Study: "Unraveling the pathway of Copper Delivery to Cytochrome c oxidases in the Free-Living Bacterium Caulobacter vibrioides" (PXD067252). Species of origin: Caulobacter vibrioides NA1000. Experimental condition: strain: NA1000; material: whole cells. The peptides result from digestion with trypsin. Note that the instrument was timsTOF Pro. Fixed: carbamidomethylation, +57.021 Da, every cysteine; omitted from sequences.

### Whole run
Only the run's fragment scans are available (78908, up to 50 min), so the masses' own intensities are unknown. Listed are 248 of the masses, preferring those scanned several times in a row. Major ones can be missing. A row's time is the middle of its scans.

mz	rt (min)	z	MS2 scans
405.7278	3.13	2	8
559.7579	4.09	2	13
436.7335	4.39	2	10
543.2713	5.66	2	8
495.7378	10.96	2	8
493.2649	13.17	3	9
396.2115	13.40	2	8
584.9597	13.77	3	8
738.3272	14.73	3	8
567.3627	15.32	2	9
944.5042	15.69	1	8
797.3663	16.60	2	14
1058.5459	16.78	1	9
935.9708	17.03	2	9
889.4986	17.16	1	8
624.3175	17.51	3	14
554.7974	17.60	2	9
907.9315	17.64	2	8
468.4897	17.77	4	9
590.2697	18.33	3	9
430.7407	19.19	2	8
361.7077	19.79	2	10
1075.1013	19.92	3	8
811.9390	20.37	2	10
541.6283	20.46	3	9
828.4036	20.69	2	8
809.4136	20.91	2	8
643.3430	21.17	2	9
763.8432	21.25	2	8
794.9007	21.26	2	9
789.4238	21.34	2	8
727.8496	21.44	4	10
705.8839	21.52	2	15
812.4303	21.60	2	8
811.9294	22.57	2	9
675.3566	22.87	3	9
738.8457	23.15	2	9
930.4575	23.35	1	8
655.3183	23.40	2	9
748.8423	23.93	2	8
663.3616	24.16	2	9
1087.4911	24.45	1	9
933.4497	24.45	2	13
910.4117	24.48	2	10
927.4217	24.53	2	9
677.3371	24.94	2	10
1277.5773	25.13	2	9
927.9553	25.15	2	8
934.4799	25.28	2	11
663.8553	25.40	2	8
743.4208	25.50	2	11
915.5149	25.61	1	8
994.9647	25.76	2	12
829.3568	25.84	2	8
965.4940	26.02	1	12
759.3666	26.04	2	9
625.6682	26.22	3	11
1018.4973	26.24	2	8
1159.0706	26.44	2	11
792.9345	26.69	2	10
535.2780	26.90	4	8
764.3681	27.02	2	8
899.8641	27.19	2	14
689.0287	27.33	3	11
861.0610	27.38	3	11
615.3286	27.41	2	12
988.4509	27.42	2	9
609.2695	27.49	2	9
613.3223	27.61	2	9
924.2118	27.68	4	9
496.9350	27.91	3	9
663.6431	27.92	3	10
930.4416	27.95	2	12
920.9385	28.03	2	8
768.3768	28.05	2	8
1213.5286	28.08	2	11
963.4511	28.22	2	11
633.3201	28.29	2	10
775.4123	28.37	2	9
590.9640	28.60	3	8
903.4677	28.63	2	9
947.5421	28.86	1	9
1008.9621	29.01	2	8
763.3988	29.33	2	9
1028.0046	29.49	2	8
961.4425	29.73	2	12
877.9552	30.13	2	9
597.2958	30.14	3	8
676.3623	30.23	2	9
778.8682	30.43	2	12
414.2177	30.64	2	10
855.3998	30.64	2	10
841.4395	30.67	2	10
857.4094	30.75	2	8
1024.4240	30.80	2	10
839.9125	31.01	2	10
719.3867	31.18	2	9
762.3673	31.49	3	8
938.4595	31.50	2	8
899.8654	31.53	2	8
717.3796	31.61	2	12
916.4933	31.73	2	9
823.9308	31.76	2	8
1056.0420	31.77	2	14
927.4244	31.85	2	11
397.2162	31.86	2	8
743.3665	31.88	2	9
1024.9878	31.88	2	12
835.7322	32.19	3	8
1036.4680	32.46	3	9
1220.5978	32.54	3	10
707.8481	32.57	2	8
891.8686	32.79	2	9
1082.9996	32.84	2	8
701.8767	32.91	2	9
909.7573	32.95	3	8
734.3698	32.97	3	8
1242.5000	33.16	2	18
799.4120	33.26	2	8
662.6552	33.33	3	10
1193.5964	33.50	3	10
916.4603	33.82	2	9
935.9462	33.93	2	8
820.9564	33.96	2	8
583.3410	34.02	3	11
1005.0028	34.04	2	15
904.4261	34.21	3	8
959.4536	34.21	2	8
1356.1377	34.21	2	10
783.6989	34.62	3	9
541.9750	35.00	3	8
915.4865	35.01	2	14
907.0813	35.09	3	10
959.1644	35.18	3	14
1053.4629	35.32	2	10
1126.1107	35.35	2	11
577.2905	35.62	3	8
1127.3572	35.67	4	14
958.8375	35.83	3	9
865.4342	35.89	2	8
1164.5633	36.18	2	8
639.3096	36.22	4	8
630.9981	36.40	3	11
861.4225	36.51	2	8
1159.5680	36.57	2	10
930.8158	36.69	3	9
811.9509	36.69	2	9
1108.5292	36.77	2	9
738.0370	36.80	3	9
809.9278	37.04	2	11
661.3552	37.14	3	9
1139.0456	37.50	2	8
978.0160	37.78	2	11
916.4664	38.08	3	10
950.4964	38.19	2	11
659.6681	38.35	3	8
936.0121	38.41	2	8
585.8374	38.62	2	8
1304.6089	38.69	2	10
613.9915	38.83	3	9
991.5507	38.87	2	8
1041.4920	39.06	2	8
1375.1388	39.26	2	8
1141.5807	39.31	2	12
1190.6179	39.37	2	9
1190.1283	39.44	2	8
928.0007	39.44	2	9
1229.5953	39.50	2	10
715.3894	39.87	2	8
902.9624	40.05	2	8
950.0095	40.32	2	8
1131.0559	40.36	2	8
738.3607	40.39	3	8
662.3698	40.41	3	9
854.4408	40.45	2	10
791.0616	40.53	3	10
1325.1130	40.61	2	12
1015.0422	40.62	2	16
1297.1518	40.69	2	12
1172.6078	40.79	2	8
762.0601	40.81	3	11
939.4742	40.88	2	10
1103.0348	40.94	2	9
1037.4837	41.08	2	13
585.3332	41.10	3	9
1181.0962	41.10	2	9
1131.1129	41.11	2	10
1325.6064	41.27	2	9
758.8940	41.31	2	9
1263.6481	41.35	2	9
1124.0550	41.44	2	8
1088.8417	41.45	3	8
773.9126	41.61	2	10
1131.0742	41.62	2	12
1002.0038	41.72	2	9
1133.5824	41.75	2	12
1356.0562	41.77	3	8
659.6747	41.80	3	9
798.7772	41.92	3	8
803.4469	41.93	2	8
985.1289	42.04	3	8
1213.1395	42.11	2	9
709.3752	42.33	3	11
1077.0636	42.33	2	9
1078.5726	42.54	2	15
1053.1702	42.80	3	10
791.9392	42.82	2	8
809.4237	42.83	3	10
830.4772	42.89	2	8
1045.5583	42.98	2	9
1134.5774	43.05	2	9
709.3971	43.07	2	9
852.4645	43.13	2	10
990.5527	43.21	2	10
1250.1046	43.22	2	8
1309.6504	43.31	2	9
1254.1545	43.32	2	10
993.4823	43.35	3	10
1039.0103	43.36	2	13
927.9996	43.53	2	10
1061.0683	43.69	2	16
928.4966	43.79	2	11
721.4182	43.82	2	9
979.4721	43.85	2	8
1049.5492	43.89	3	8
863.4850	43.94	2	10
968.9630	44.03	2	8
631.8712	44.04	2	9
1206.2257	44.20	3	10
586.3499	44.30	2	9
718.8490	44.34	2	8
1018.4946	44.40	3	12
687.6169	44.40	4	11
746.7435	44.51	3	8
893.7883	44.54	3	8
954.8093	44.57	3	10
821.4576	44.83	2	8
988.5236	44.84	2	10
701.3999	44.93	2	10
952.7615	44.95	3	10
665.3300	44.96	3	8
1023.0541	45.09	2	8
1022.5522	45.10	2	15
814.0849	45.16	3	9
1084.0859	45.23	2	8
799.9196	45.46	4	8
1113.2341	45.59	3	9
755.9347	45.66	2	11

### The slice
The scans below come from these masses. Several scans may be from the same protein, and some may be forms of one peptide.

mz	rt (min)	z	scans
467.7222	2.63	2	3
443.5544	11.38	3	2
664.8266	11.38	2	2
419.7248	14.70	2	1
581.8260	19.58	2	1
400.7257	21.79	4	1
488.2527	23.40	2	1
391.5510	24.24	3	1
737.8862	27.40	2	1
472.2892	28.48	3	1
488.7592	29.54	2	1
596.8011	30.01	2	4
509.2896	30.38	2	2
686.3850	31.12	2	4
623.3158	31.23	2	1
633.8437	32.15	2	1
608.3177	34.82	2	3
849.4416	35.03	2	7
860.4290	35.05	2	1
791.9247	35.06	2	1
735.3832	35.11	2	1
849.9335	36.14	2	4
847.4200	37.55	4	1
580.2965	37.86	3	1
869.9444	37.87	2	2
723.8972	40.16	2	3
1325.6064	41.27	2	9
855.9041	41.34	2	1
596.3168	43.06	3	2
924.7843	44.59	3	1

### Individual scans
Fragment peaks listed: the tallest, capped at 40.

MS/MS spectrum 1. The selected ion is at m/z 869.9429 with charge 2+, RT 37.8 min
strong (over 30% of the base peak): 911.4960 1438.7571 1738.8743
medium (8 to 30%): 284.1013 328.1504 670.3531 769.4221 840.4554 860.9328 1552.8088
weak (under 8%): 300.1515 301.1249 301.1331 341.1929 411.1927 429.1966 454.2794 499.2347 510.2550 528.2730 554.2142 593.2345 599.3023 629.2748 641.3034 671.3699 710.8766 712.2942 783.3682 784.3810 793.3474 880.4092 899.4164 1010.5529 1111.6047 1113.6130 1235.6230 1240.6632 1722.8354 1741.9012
Fragment assignments:
1438.7571  y14
911.4960  y9
1738.8743  precursor
840.4554  y8
284.1013  b2-NH3
670.3531  y6
769.4221  y7
1552.8088  y15
860.9328  precursor-H2O^2+
328.1504  int. PTE
1111.6047  y11
1240.6632  y12
599.3023  int. PTETVA
454.2794  y4
499.2347  b4
301.1331  b2
341.1929  y3
1010.5529  y10
710.8766  y14-H2O^2+
712.2942  b6-NH3
899.4164  b8
429.1966  int. PTET
Potential peptides:
#1 WNPTETVAAVTDLHGK, 99%
Source protein: TonB-dependent receptor (CC_0028, Q9AC38)

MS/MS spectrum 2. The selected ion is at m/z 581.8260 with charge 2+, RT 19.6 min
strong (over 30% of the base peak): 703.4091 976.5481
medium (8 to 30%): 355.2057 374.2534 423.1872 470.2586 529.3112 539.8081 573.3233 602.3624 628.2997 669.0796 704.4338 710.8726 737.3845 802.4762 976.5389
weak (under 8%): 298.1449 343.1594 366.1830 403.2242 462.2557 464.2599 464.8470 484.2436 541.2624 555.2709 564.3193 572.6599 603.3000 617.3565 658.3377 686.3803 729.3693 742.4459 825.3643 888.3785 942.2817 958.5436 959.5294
Fragment assignments:
703.4091  y6
976.5389  y9
602.3624  y5
802.4762  y7
374.2534  y3
686.3803  y6-NH3
343.1594  b4-H2O
Potential peptides:
#1 SVSSVTIDAKR, 99%
Source protein: TonB-dependent receptor (CC_0028, Q9AC38)

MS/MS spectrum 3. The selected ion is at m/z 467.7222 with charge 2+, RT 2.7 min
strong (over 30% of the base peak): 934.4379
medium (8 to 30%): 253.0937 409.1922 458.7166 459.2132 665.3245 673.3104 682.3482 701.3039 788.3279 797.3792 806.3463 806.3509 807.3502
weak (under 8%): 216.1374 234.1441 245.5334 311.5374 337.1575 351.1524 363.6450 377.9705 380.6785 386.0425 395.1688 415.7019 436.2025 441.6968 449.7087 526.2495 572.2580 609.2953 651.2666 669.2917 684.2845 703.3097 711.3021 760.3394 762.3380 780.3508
Fragment assignments:
934.4379  precursor
797.3792  y6
701.3039  b5
788.3279  b6
682.3482  y5
665.3245  y5-NH3
459.2132  precursor-NH3^2+
458.7166  precursor-H2O^2+
253.0937  b2
409.1922  b3
526.2495  y4
760.3394  a6
572.2580  b4
780.3508  y6-NH3
351.1524  b5^2+
684.2845  b5-NH3
234.1441  y2
216.1374  y2-H2O
Potential peptides:
#1 HDRYESK, 99%
Source protein: TonB-dependent receptor (CC_0028, Q9AC38)

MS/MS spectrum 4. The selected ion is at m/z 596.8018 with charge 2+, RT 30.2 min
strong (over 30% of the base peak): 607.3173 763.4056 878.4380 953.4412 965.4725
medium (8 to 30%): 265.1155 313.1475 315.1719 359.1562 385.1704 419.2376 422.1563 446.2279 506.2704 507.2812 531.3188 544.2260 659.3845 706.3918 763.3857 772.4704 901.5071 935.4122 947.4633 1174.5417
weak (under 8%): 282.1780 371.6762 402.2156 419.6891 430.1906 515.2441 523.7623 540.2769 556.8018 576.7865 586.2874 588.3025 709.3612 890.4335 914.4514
Fragment assignments:
607.3173  y5
965.4725  y9
878.4380  y8
763.4056  y7
419.2376  y3
706.3918  y6
506.2704  y4
947.4633  y9-H2O
359.1562  int. GVSD
315.1719  b4
402.2156  y3-NH3
586.2874  b7
430.1906  b5
523.7623  y10-H2O^2+
Potential peptides:
#1 AGVSDGVTSPFR, 99%
Source protein: Porin (CCNA_02982, A0A0H3CBY4)
Likely also present: YEELQVTVGR/2 at m/z 597.31, with b3 422.1563, y6 659.3845, y7 772.4704, y8 901.5071

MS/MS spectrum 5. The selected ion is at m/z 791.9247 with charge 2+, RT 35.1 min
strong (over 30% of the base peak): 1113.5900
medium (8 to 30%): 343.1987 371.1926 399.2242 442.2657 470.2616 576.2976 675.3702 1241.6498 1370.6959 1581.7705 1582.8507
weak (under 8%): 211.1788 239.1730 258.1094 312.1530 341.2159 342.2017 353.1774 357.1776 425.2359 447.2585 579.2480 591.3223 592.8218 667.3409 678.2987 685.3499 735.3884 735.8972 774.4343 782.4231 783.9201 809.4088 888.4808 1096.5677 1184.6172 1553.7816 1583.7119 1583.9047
Fragment assignments:
1113.5900  y10
470.2616  b5
1582.8507  precursor
1370.6959  y13
675.3702  y6
442.2657  a5
576.2976  y5
1241.6498  y12
399.2242  b4
888.4808  y8
357.1776  int. VEGA
1184.6172  y11
447.2585  y4
258.1094  int. EGA
774.4343  y7
809.4088  b8
1096.5677  y10-NH3
667.3409  int. PQNVVE
342.2017  b3
592.8218  y11^2+
735.3884  y14^2+
Potential peptides:
#1 LVEGAPQNVVENVSK, 99%
Source protein: Large ribosomal subunit protein bL12 (rplL, B8GZW2)

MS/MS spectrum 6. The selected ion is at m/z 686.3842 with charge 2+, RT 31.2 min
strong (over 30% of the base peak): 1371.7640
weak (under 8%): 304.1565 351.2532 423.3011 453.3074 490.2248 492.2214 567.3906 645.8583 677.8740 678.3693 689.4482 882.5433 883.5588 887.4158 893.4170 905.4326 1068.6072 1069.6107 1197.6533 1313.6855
Fragment assignments:
1371.7640  precursor
490.2248  y4
678.3693  precursor-NH3^2+ M+1
677.8740  precursor-NH3^2+
304.1565  y2
882.5433  b8
351.2532  b3-H2O
567.3906  b5
1069.6107  b10 M+1
887.4158  y8-NH3
1068.6072  b10
1197.6533  b11
Potential peptides:
#1 RLVVVSLDGEER, 90%
Source protein: Uncharacterized protein CC_0952 (CC_0952, Q45979)

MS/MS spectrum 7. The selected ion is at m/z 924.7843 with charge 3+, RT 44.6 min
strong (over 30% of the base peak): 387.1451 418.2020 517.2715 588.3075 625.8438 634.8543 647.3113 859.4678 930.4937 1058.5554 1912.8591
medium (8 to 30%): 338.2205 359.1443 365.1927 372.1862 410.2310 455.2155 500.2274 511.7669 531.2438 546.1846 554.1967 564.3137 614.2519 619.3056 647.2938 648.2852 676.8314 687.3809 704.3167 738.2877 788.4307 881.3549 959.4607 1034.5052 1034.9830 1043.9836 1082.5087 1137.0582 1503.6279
Fragment assignments:
1058.5554  y11
588.3075  y6
930.4937  y10
859.4678  y9
387.1451  b4
517.2715  y5
634.8543  y13^2+
625.8438  y13-H2O^2+
418.2020  y4
1912.8591  b18
647.3113  b6
372.1862  int. QAAT
687.3809  y7
500.2274  b5
619.3056  a6
788.4307  y8
704.3167  b7
1503.6279  b14
1034.5052  y20^2+
959.4607  b10
Potential peptides:
#1 AEGELFGPSAWDDQPIQAATVAVDGAR with an M+1 precursor, 90%
Source protein: Inosine-uridine nucleoside N-ribohydrolase (CCNA_02698, A0A0H3CBA8)

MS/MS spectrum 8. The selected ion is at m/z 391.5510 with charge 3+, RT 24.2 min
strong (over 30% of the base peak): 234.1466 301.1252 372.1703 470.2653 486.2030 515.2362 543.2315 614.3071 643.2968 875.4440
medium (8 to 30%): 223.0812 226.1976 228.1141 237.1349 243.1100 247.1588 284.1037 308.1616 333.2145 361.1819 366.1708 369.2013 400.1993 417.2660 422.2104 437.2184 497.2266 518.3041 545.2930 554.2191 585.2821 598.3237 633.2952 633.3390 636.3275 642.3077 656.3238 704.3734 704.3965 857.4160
Fragment assignments:
372.1703  int. AYH
875.4440  y9
470.2653  y4
234.1466  y2
857.4160  y9-H2O
704.3734  y6
333.2145  y3
308.1616  y5-H2O^2+
243.1100  int. GGGA
633.3390  y5
400.1993  int. YHV
Potential peptides:
#1 IALGGGAYHVSK, 99%
Source protein: TonB-dependent receptor (CC_0028, Q9AC38)

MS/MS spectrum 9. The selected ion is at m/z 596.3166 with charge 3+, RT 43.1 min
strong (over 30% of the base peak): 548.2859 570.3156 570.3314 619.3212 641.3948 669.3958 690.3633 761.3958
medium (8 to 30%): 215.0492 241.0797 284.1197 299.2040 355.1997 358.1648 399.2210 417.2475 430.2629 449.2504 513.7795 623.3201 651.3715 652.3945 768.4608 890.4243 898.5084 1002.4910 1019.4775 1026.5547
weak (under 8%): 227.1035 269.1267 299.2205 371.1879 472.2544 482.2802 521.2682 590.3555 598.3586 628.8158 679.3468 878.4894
Fragment assignments:
761.3958  y7
690.3633  y6
669.3958  b7
548.2859  y4
619.3212  y5
641.3948  a7
570.3314  b6
768.4608  b8
513.7795  b10^2+
890.4243  y8
651.3715  b7-H2O
1019.4775  y9
417.2475  y3
1026.5547  b10
299.2040  b3
449.2504  b9^2+
399.2210  int. AVVE
Potential peptides:
#1 KAVEAAVVEEAAAMLER, 99%
Source protein: Single-stranded-DNA-specific exonuclease RecJ (recJ, A0A0H3C6L4)

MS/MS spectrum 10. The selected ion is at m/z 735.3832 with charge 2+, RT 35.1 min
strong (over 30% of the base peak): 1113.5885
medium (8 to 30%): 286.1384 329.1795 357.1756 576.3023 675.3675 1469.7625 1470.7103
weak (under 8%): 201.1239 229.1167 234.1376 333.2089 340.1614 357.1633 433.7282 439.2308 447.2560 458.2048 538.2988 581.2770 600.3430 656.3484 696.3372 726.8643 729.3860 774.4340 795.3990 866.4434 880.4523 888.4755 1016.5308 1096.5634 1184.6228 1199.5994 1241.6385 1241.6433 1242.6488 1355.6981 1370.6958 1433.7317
Relative to scan 5, this peptide measures about 113.08 Da lighter. Recurring here: scan 5's y5, y6, y7, y8, y10, y11, y12 and y13. Shifted by that mass: scan 5's b3 to 229.1167 (b2 here), b4 to 286.1384 (b3 here), b5 to 357.1756 (b4 here), b8 to 696.3372 (b7 here).
Fragment assignments:
1113.5885  y10
286.1384  b3
1469.7625  precursor
357.1756  b4
675.3675  y6
329.1795  a4
576.3023  y5
888.4755  y8
1096.5634  y10-NH3
1242.6488  y12 M+1
447.2560  y4
1184.6228  y11
1241.6433  y12
774.4340  y7
1370.6958  y13
229.1167  b2
538.2988  int. PQNVV
795.3990  b8
201.1239  a2
340.1614  int. PQN
439.2308  int. PQNV
1016.5308  y9
696.3372  b7
333.2089  y3
726.8643  precursor-NH3^2+
Potential peptides:
#1 VEGAPQNVVENVSK, 99%
Source protein: Large ribosomal subunit protein bL12 (rplL, B8GZW2)

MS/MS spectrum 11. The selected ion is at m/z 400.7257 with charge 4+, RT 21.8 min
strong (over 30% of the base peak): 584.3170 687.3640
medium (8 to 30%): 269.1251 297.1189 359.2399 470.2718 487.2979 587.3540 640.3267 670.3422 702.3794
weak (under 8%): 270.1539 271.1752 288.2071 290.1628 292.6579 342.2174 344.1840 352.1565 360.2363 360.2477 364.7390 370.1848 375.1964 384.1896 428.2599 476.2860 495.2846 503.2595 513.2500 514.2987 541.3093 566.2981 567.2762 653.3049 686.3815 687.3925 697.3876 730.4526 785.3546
Fragment assignments: nothing assigned
Potential peptides: unidentified

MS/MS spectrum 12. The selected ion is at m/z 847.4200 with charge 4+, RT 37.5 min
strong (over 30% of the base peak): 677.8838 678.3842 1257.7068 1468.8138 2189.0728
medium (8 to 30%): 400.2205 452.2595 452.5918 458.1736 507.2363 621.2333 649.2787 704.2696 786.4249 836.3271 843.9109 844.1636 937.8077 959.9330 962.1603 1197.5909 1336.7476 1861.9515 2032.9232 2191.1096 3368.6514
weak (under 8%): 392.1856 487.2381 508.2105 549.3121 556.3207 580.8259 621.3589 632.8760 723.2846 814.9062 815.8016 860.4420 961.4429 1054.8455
Fragment assignments:
678.3842  y14^2+ M+1
677.8838  y14^2+
1257.7068  y13
1468.8138  y15
1197.5909  b11
959.9330  b17^2+
621.2333  int. PACEY
2032.9232  b18
1336.7476  y14-H2O
649.2787  b6
1861.9515  y18
458.1736  int. PACE
507.2363  b9^2+
452.2595  y14^3+
580.8259  y12^2+
556.3207  y6
392.1856  b3
Potential peptides:
#1 LDYDAAVQHLAPACEYTNPPPIGTVHGPAGVR, 90%
Source protein: Limonene-1,2-epoxide hydrolase (CCNA_03056, A0A0H3CC86)

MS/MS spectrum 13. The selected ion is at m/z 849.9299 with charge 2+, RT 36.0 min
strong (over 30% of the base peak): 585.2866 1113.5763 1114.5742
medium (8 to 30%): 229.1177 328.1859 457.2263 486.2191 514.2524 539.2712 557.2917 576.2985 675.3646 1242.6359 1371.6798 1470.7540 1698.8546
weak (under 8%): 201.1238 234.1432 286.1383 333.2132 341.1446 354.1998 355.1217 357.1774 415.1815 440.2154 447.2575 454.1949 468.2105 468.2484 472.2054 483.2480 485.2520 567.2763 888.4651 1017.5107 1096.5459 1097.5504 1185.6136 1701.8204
Relative to scan 5, the neutral mass is about 116.01 Da heavier. Shared peaks include scan 5's y4, y5, y6 and y8.
Fragment assignments:
1114.5742  y10
585.2866  b6
557.2917  a6
328.1859  b3
1242.6359  y12
1470.7540  y14
576.2985  y5
514.2524  b5
1371.6798  y13
675.3646  y6
457.2263  b4
229.1177  b2
1698.8546  precursor
440.2154  int. PQ[+0.9840]NV
1185.6136  y11
567.2763  b6-H2O
888.4651  y8
357.1774  int. VEGA
286.1383  int. VEG
1097.5504  y10-NH3
447.2575  y4
201.1238  a2
333.2132  y3
1017.5107  y9
234.1432  y2
1096.5459  y10-H2O
341.1446  int. PQ[+0.9840]N
Potential peptides:
#1 DLVEGAPQ[+0.9840]NVVENVSK, 80%
#2 DLVEGAPQN[+0.9840]VVENVSK, 15%
The doubt is over which residue is modified.
Source protein: Large ribosomal subunit protein bL12 (rplL, B8GZW2)

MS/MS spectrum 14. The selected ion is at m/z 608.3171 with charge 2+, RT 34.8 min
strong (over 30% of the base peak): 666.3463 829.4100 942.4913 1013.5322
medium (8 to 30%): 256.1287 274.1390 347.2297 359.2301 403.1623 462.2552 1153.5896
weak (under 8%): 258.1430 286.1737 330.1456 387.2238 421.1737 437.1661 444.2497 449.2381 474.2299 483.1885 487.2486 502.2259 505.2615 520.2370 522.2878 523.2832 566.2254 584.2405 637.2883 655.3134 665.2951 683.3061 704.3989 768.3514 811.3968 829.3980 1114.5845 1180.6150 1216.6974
Fragment assignments:
829.4100  y7
666.3463  y6
1013.5322  y9
942.4913  y8
256.1287  b3-H2O
347.2297  y3
359.2301  a4
462.2552  y4
274.1390  b3
421.1737  int. GFDT
483.1885  int. YGFD
387.2238  b4
811.3968  y7-H2O
1114.5845  y10
444.2497  y4-H2O
286.1737  int. TAL
449.2381  int. TALY
Potential peptides:
#1 TTALYGFDTVK, 99%
Source protein: TonB-dependent receptor (CC_0028, Q9AC38)

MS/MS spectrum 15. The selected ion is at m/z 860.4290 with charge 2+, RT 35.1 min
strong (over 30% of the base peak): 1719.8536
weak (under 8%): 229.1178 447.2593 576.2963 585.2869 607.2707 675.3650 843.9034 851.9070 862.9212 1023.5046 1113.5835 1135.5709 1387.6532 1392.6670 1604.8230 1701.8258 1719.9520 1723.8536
Fragment assignments:
1719.8536  precursor
1392.6670  y13
447.2593  y4
607.2707  b6
1604.8230  y15
576.2963  y5
229.1178  b2
1387.6532  b13
1113.5835  y10
675.3650  y6
851.9070  precursor-NH3^2+
Potential peptides:
#1 DLVEGAPQNVVENVSK, carrying a sodium ion in place of a proton (+21.982 Da) at an undetermined site, 40%
Source protein: Large ribosomal subunit protein bL12 (rplL, B8GZW2), if the peptide is right

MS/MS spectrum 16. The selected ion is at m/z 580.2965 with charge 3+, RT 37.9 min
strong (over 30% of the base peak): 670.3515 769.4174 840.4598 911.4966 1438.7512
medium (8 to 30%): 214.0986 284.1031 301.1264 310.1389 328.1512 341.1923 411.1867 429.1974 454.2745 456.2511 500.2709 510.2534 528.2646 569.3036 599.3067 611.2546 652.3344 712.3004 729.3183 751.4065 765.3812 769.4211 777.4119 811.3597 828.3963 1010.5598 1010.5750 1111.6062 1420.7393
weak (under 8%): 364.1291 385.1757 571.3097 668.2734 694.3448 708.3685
The same neutral mass as scan 1, at another charge and at about the same time. The peaks in common include scan 1's y4, y6, y7, y8, y9, y10, y11 and y14.
Fragment assignments:
670.3515  y6
1438.7512  y14
911.4966  y9
840.4598  y8
284.1031  b2-NH3
454.2745  y4
569.3036  y5
429.1974  int. PTET
1420.7393  y14-H2O
599.3067  int. PTETVA
328.1512  int. PTE
729.3183  b6
528.2646  int. PTETV
341.1923  y3
1010.5598  y10
769.4211  y7
712.3004  b6-NH3
1111.6062  y11
652.3344  y6-H2O
310.1389  int. PTE-H2O
811.3597  b7-NH3
828.3963  b7
456.2511  y9^2+
751.4065  y7-H2O
301.1264  b2
Potential peptides:
#1 WNPTETVAAVTDLHGK, 99%
Source protein: TonB-dependent receptor (CC_0028, Q9AC38)

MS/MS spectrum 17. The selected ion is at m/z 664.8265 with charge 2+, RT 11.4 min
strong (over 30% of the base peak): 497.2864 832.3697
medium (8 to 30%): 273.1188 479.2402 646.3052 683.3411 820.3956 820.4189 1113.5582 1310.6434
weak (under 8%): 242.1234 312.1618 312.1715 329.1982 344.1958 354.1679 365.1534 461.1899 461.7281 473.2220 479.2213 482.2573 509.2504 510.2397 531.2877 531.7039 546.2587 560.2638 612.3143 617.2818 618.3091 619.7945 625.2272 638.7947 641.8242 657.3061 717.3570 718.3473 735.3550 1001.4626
Fragment assignments:
497.2864  y5
832.3697  b8
479.2402  y9^2+
683.3411  y7
646.3052  b6
1113.5582  y11
273.1188  b3
820.3956  y8
612.3143  y6
509.2504  b5
618.3091  a6
312.1618  y3-NH3
717.3570  b7
461.1899  int. HHAD
329.1982  y3
Potential peptides:
#1 TNGVHHADPAPGR, 99%
Source protein: TonB-dependent receptor (CC_0028, Q9AC38)

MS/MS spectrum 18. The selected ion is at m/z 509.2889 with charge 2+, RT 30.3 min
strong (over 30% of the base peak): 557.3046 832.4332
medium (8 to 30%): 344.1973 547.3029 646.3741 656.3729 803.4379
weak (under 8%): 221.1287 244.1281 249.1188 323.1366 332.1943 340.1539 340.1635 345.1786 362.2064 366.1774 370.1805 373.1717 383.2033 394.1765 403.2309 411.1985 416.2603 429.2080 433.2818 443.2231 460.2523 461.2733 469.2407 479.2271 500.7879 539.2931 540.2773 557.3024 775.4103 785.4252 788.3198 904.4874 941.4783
Fragment assignments: nothing assigned
Potential peptides: unassigned

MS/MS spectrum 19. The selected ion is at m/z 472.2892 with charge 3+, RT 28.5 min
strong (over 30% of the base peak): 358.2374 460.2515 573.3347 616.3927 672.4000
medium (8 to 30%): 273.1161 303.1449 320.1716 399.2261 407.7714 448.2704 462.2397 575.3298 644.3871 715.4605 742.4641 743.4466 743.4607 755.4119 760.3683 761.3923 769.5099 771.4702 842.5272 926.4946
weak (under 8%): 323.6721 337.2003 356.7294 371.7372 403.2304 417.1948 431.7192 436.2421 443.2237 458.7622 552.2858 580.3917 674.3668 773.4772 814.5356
Fragment assignments:
460.2515  y4
573.3347  y5
616.3927  a5
672.4000  y6
320.1716  b2
842.5272  b7
644.3871  b5
715.4605  a6
771.4702  y7
448.2704  b3
743.4607  b6
303.1449  b2-NH3
273.1161  y2-NH3
399.2261  int. IGID
443.2237  y4-NH3
403.2304  y3
Potential peptides:
#1 YRKPVVVIGIDR, 99%
Source protein: Single-stranded-DNA-specific exonuclease RecJ (recJ, A0A0H3C6L4)

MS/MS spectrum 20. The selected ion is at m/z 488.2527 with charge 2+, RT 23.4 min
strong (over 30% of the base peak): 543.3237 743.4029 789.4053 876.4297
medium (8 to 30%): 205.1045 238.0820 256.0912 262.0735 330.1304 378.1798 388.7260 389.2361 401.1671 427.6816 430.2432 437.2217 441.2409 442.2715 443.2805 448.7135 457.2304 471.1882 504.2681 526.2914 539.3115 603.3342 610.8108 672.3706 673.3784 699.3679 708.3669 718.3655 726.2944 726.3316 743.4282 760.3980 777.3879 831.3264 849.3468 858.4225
Fragment assignments:
876.4297  y8
789.4053  y7
718.3655  y6
603.3342  y5
389.2361  y3
330.1304  int. DVD
504.2681  y4
401.1671  int. ADVD
858.4225  y8-H2O
457.2304  int. VDLE
Potential peptides:
#1 VSADVDLEK, 99%
Source protein: Porin (CCNA_02982, A0A0H3CBY4)

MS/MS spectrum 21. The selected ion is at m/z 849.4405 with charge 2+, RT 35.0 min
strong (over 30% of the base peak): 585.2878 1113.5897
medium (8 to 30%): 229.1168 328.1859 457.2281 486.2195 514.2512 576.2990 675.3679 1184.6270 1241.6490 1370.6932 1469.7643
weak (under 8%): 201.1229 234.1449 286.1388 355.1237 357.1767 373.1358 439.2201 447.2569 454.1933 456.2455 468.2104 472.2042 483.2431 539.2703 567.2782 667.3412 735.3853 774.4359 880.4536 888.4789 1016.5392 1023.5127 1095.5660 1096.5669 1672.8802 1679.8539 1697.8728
Relative to scan 5, the neutral mass is about 115.03 Da heavier. Shared peaks include that scan's y6, y7, y8, y10, y11, y12, y13 and y14^2+. Moved by the same mass: scan 5's b3 to 457.2281 (b4 here), b4 to 514.2512 (b5 here), b5 to 585.2878 (b6 here).
Fragment assignments:
1113.5897  y10
585.2878  b6
1370.6932  y13
1241.6490  y12
328.1859  b3
675.3679  y6
1469.7643  y14
576.2990  y5
514.2512  b5
457.2281  b4
229.1168  b2
1184.6270  y11
1697.8728  precursor
735.3853  y14^2+
888.4789  y8
447.2569  y4
567.2782  b6-H2O
439.2201  b4-H2O
357.1767  int. VEGA
1096.5669  y10-NH3
1023.5127  b10
286.1388  int. VEG
774.4359  y7
201.1229  a2
1016.5392  y9
667.3412  int. PQNVVE
234.1449  y2
Potential peptides:
#1 DLVEGAPQNVVENVSK, 99%
Source protein: Large ribosomal subunit protein bL12 (rplL, B8GZW2)

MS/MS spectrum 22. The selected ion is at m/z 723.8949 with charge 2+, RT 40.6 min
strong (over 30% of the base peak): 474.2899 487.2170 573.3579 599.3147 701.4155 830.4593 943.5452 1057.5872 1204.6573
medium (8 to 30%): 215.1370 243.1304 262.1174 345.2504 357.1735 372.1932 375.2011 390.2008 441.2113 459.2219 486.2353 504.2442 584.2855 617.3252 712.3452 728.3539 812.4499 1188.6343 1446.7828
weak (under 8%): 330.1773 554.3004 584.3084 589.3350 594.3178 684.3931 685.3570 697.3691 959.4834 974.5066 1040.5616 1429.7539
Fragment assignments:
830.4593  y7
1204.6573  y10
1057.5872  y9
943.5452  y8
701.4155  y6
599.3147  b5-H2O
474.2899  y4
487.2170  b4-NH3
573.3579  y5
504.2442  b4
486.2353  b4-H2O
215.1370  a2
617.3252  b5
243.1304  b2
345.2504  y3
812.4499  y7-H2O
372.1932  b3-H2O
262.1174  int. FN
1446.7828  precursor
728.3539  b6-H2O
390.2008  b3
375.2011  int. IFN
357.1735  int. NLE
589.3350  a5
684.3931  y6-NH3
1040.5616  y9-NH3
594.3178  y10-NH3^2+
Potential peptides:
#1 EIFNLEQVEVVK, 99%
Source protein: TonB-dependent receptor (CC_0028, Q9AC38)

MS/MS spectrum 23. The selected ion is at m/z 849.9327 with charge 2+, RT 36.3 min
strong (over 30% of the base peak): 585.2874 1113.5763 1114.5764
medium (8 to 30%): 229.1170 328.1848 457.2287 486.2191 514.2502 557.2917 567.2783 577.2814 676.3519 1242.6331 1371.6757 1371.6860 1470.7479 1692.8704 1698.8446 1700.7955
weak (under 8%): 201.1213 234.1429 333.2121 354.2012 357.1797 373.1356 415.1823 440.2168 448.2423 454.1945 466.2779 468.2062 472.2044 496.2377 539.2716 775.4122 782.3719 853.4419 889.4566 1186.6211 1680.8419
Compared with scan 21, this peptide measures about 0.98 Da heavier. The peaks in common include that scan's b2, b3, b4, b5, b6 and y2. Moved by the same mass: scan 21's y4 to 448.2423, y5 to 577.2814, y6 to 676.3519, y7 to 775.4122, y8 to 889.4566.
Fragment assignments:
1114.5764  y10
585.2874  b6
557.2917  a6
1242.6331  y12
514.2502  b5
328.1848  b3
676.3519  y6
457.2287  b4
577.2814  y5
1371.6757  y13
229.1170  b2
1470.7479  y14
1698.8446  precursor
567.2783  b6-H2O
889.4566  y8
448.2423  y4
775.4122  y7
234.1429  y2
496.2377  b5-H2O
201.1213  a2
333.2121  y3
Potential peptides:
#1 DLVEGAPQNVVEN[+0.9840]VSK, 99%
Source protein: Large ribosomal subunit protein bL12 (rplL, B8GZW2)

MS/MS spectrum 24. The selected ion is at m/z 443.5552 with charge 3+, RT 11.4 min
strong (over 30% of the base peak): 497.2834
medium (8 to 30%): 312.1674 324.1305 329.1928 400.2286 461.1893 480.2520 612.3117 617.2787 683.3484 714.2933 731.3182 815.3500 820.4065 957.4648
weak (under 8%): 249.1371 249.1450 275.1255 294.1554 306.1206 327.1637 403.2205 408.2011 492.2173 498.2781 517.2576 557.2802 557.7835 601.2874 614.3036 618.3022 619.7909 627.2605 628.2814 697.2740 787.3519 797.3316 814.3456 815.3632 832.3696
Same neutral mass as scan 17, in a different charge state and at about the same time. Shared peaks include scan 17's b8, y3, y5, y6, y7 and y8.
Fragment assignments:
497.2834  y5
329.1928  y3
820.4065  y8
312.1674  y3-NH3
957.4648  y9
683.3484  y7
461.1893  int. HHAD
815.3500  b8-NH3
400.2286  y4
324.1305  int. HAD
480.2520  y5-NH3
612.3117  y6
492.2173  b5-NH3
294.1554  int. GVH
832.3696  b8
614.3036  y12^2+
275.1255  int. HH
408.2011  int. NGVH
557.7835  y11^2+ M+1
557.2802  y11^2+
249.1450  y5^2+
Potential peptides:
#1 TNGVHHADPAPGR, 99%
Source protein: TonB-dependent receptor (CC_0028, Q9AC38)

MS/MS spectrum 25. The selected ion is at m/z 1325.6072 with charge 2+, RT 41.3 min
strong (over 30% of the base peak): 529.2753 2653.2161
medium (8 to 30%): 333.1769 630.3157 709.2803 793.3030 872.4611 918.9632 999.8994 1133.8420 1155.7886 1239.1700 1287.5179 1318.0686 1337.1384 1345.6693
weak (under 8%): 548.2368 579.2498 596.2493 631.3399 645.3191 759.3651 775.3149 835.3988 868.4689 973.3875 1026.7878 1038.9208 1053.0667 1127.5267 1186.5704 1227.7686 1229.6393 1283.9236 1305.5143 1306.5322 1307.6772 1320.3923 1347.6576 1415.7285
Fragment assignments: nothing assigned
Potential peptides: not identified

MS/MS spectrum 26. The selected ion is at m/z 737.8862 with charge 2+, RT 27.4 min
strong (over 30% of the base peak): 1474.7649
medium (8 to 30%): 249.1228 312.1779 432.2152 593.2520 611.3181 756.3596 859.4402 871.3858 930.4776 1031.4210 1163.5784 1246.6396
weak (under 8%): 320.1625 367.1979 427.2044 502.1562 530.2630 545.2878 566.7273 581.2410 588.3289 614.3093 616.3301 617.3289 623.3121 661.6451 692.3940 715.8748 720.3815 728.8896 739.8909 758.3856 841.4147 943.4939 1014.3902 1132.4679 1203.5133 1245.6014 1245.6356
Fragment assignments:
1474.7649  precursor
312.1779  y2
930.4776  y8
859.4402  y7
611.3181  y5
432.2152  b4
1163.5784  b11
1246.6396  y11 M+1
758.3856  y6
1245.6356  y11
427.2044  y3
728.8896  precursor-H2O^2+
545.2878  b5
623.3121  y11^2+
614.3093  y11-H2O^2+
616.3301  b6
320.1625  int. ATF
841.4147  y7-H2O
Potential peptides:
#1 TKSDIATFAIDHR, 99%
Source protein: TonB-dependent receptor (CC_0028, Q9AC38)

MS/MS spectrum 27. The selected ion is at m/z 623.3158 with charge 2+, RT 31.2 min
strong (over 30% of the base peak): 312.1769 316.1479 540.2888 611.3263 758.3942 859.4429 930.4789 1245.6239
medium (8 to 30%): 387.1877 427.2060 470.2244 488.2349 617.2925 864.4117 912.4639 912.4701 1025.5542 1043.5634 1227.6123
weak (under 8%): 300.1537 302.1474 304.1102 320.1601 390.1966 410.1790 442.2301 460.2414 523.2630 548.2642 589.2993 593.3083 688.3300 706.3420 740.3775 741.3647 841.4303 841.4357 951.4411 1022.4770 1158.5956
Against scan 26, this peptide measures about 229.14 Da lighter. The peaks in common include scan 26's y2, y3, y5, y6, y7 and y8. Moved by the same mass: that scan's b5 to 316.1479 (b3 here), b6 to 387.1877 (b4 here).
Fragment assignments:
859.4429  y7
930.4789  y8
758.3942  y6
611.3263  y5
312.1769  y2
1245.6239  precursor
540.2888  y4
316.1479  b3
1043.5634  y9
427.2060  y3
488.2349  b5
387.1877  b4
470.2244  b5-H2O
1025.5542  y9-H2O
617.2925  b6-H2O
912.4701  y8-H2O
841.4303  y7-H2O
460.2414  a5
688.3300  b7-H2O
1158.5956  y10
740.3775  y6-H2O
706.3420  b7
302.1474  int. ATF-H2O
320.1601  int. ATF
300.1537  int. DIA
523.2630  y4-NH3
410.1790  y3-NH3
741.3647  y6-NH3
Potential peptides:
#1 SDIATFAIDHR, 99%
Source protein: TonB-dependent receptor (CC_0028, Q9AC38)

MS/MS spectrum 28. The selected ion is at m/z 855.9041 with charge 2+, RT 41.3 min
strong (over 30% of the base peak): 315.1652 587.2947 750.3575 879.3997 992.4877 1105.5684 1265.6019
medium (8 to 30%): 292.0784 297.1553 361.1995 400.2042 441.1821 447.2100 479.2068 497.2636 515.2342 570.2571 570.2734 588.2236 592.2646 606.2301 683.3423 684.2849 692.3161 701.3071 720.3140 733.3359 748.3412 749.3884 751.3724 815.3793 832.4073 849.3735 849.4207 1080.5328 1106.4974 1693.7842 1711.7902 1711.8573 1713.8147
Fragment assignments:
587.2947  y4
879.3997  y6
992.4877  y7
315.1652  b3
750.3575  y5
1265.6019  y9
1105.5684  y8
832.4073  b7
701.3071  b6-H2O
361.1995  y2
815.3793  b7-NH3
1106.4974  b9-H2O
588.2236  b5-H2O
733.3359  y5-NH3
570.2734  y4-NH3
292.0784  int. MC
297.1553  b3-H2O
Potential peptides:
#1 VNTMCLIEYPEWR, 99%
Source protein: Ferritin superfamily protein (CCNA_00592, A0A0H3C532)

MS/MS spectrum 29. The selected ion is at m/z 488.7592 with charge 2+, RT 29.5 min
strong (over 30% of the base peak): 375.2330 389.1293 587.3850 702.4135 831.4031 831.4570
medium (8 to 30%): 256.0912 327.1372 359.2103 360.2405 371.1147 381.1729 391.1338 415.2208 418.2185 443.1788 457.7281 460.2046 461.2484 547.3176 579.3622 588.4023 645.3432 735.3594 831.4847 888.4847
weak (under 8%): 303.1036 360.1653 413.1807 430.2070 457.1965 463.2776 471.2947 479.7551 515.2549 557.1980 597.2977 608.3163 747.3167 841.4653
Fragment assignments:
375.2330  y3
702.4135  y6
587.3850  y5
389.1293  b4
831.4570  y7
888.4847  y8
415.2208  int. DVIS
256.0912  b3-H2O
371.1147  b4-H2O
471.2947  y4-NH3
Potential peptides:
#1 SGEDVISLR with an M+1 precursor, 90%
Source protein: Probable ATP-binding protein YbiT (CCNA_01050, A0A0H3C5C8)

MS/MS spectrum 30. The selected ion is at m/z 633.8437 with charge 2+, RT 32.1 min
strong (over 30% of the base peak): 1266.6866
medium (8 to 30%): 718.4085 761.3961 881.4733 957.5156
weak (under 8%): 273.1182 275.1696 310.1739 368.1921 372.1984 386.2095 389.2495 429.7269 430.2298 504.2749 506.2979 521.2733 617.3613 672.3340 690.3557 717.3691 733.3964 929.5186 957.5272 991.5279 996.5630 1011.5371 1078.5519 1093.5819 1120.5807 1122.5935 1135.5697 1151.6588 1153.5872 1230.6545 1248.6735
Fragment assignments:
1266.6866  precursor
761.3961  b7
957.5156  b9
929.5186  a9
310.1739  y2
1151.6588  y10
506.2979  y4
733.3964  a7
690.3557  b6
429.7269  b8^2+
1120.5807  b10
372.1984  b7-H2O^2+
Potential peptides:
#1 DRFGLTAPVYK, 95%
Source protein: Inosine-uridine nucleoside N-ribohydrolase (CCNA_02698, A0A0H3CBA8)
Likely also present: LGSQYTIDTLR/2 at m/z 633.84, with y3 389.2495, y4 504.2749, y5 617.3613, y6 718.4085, y7 881.4733, y10 1153.5872

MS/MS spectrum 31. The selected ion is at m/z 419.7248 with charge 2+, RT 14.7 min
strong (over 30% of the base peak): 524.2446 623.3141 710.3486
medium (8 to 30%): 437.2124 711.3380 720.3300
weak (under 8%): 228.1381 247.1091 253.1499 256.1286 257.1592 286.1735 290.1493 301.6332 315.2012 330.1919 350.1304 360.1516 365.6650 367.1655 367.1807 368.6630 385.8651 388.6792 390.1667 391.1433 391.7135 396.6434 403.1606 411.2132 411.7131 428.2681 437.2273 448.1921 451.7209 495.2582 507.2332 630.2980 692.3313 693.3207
Fragment assignments:
710.3486  y6
524.2446  y4
623.3141  y5
437.2124  y3
692.3313  y6-H2O
693.3207  y6-NH3
290.1493  y2
411.2132  precursor-NH3^2+
315.2012  b3
Potential peptides:
#1 KSVSFDR, 99%
Source protein: TonB-dependent receptor (CC_0028, Q9AC38)

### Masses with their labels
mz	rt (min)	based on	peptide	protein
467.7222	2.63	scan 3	HDRYESK	TonB-dependent receptor (Q9AC38)
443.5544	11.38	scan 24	TNGVHHADPAPGR	TonB-dependent receptor (Q9AC38)
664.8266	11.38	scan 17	TNGVHHADPAPGR	TonB-dependent receptor (Q9AC38)
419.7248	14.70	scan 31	KSVSFDR	TonB-dependent receptor (Q9AC38)
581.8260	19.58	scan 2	SVSSVTIDAKR	TonB-dependent receptor (Q9AC38)
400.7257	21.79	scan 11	unlabelled	-
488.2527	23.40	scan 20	VSADVDLEK	Porin (A0A0H3CBY4)
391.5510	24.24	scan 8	IALGGGAYHVSK	TonB-dependent receptor (Q9AC38)
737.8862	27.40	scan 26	TKSDIATFAIDHR	TonB-dependent receptor (Q9AC38)
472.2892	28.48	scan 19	YRKPVVVIGIDR	recJ
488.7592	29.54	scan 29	SGEDVISLR with an M+1 precursor	Probable ATP-binding protein YbiT (A0A0H3C5C8)
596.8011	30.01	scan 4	AGVSDGVTSPFR	Porin (A0A0H3CBY4)
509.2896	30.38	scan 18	unlabelled	-
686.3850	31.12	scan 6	RLVVVSLDGEER	CC_0952
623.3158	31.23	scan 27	SDIATFAIDHR	TonB-dependent receptor (Q9AC38)
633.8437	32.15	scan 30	DRFGLTAPVYK	Inosine-uridine nucleoside N-ribohydrolase (A0A0H3CBA8)
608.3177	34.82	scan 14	TTALYGFDTVK	TonB-dependent receptor (Q9AC38)
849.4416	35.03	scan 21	DLVEGAPQNVVENVSK	rplL
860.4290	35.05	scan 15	DLVEGAPQNVVENVSK with a sodium ion in place of a proton (+21.982 Da) (unlocalised) (only a guess)	rplL, if the peptide is right
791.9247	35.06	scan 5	LVEGAPQNVVENVSK	rplL
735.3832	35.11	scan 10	VEGAPQNVVENVSK	rplL
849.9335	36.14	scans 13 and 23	DLVEGAPQNVVEN[+0.9840]VSK	rplL
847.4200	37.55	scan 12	LDYDAAVQHLAPACEYTNPPPIGTVHGPAGVR	Limonene-1,2-epoxide hydrolase (A0A0H3CC86)
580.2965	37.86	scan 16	WNPTETVAAVTDLHGK	TonB-dependent receptor (Q9AC38)
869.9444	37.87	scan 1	WNPTETVAAVTDLHGK	TonB-dependent receptor (Q9AC38)
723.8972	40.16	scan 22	EIFNLEQVEVVK	TonB-dependent receptor (Q9AC38)
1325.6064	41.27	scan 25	unlabelled	-
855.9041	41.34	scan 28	VNTMCLIEYPEWR	Ferritin superfamily protein (A0A0H3C532)
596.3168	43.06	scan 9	KAVEAAVVEEAAAMLER	recJ
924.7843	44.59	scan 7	AEGELFGPSAWDDQPIQAATVAVDGAR with an M+1 precursor	Inosine-uridine nucleoside N-ribohydrolase (A0A0H3CBA8)

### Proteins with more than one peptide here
- Scans 1, 2, 3, 8, 14, 16, 17, 22, 24, 26, 27 and 31: 10 peptides of TonB-dependent receptor (CC_0028, Q9AC38). These scans cover residues 132-142, 228-239, 311-317, 385-397, 445-460, 543-553, 566-572, 764-775 and 829-841 of its 851 residues.
- Scans 4 and 20: 2 peptides of Porin (CCNA_02982, A0A0H3CBY4). These scans cover residues 61-69 and 284-295 of its 390 residues.
- Scans 5, 10, 13, 21 and 23: 3 peptides of Large ribosomal subunit protein bL12 (rplL, B8GZW2). These scans cover residues 92-107 of its 127 residues. Scan 15 may belong here too.
- Scans 7 and 30: 2 peptides of Inosine-uridine nucleoside N-ribohydrolase (CCNA_02698, A0A0H3CBA8). These scans cover residues 56-66 and 283-309 of its 323 residues.
- Scans 9 and 19: 2 peptides of Single-stranded-DNA-specific exonuclease RecJ (recJ, A0A0H3C6L4). These scans cover residues 353-369 and 403-414 of its 606 residues.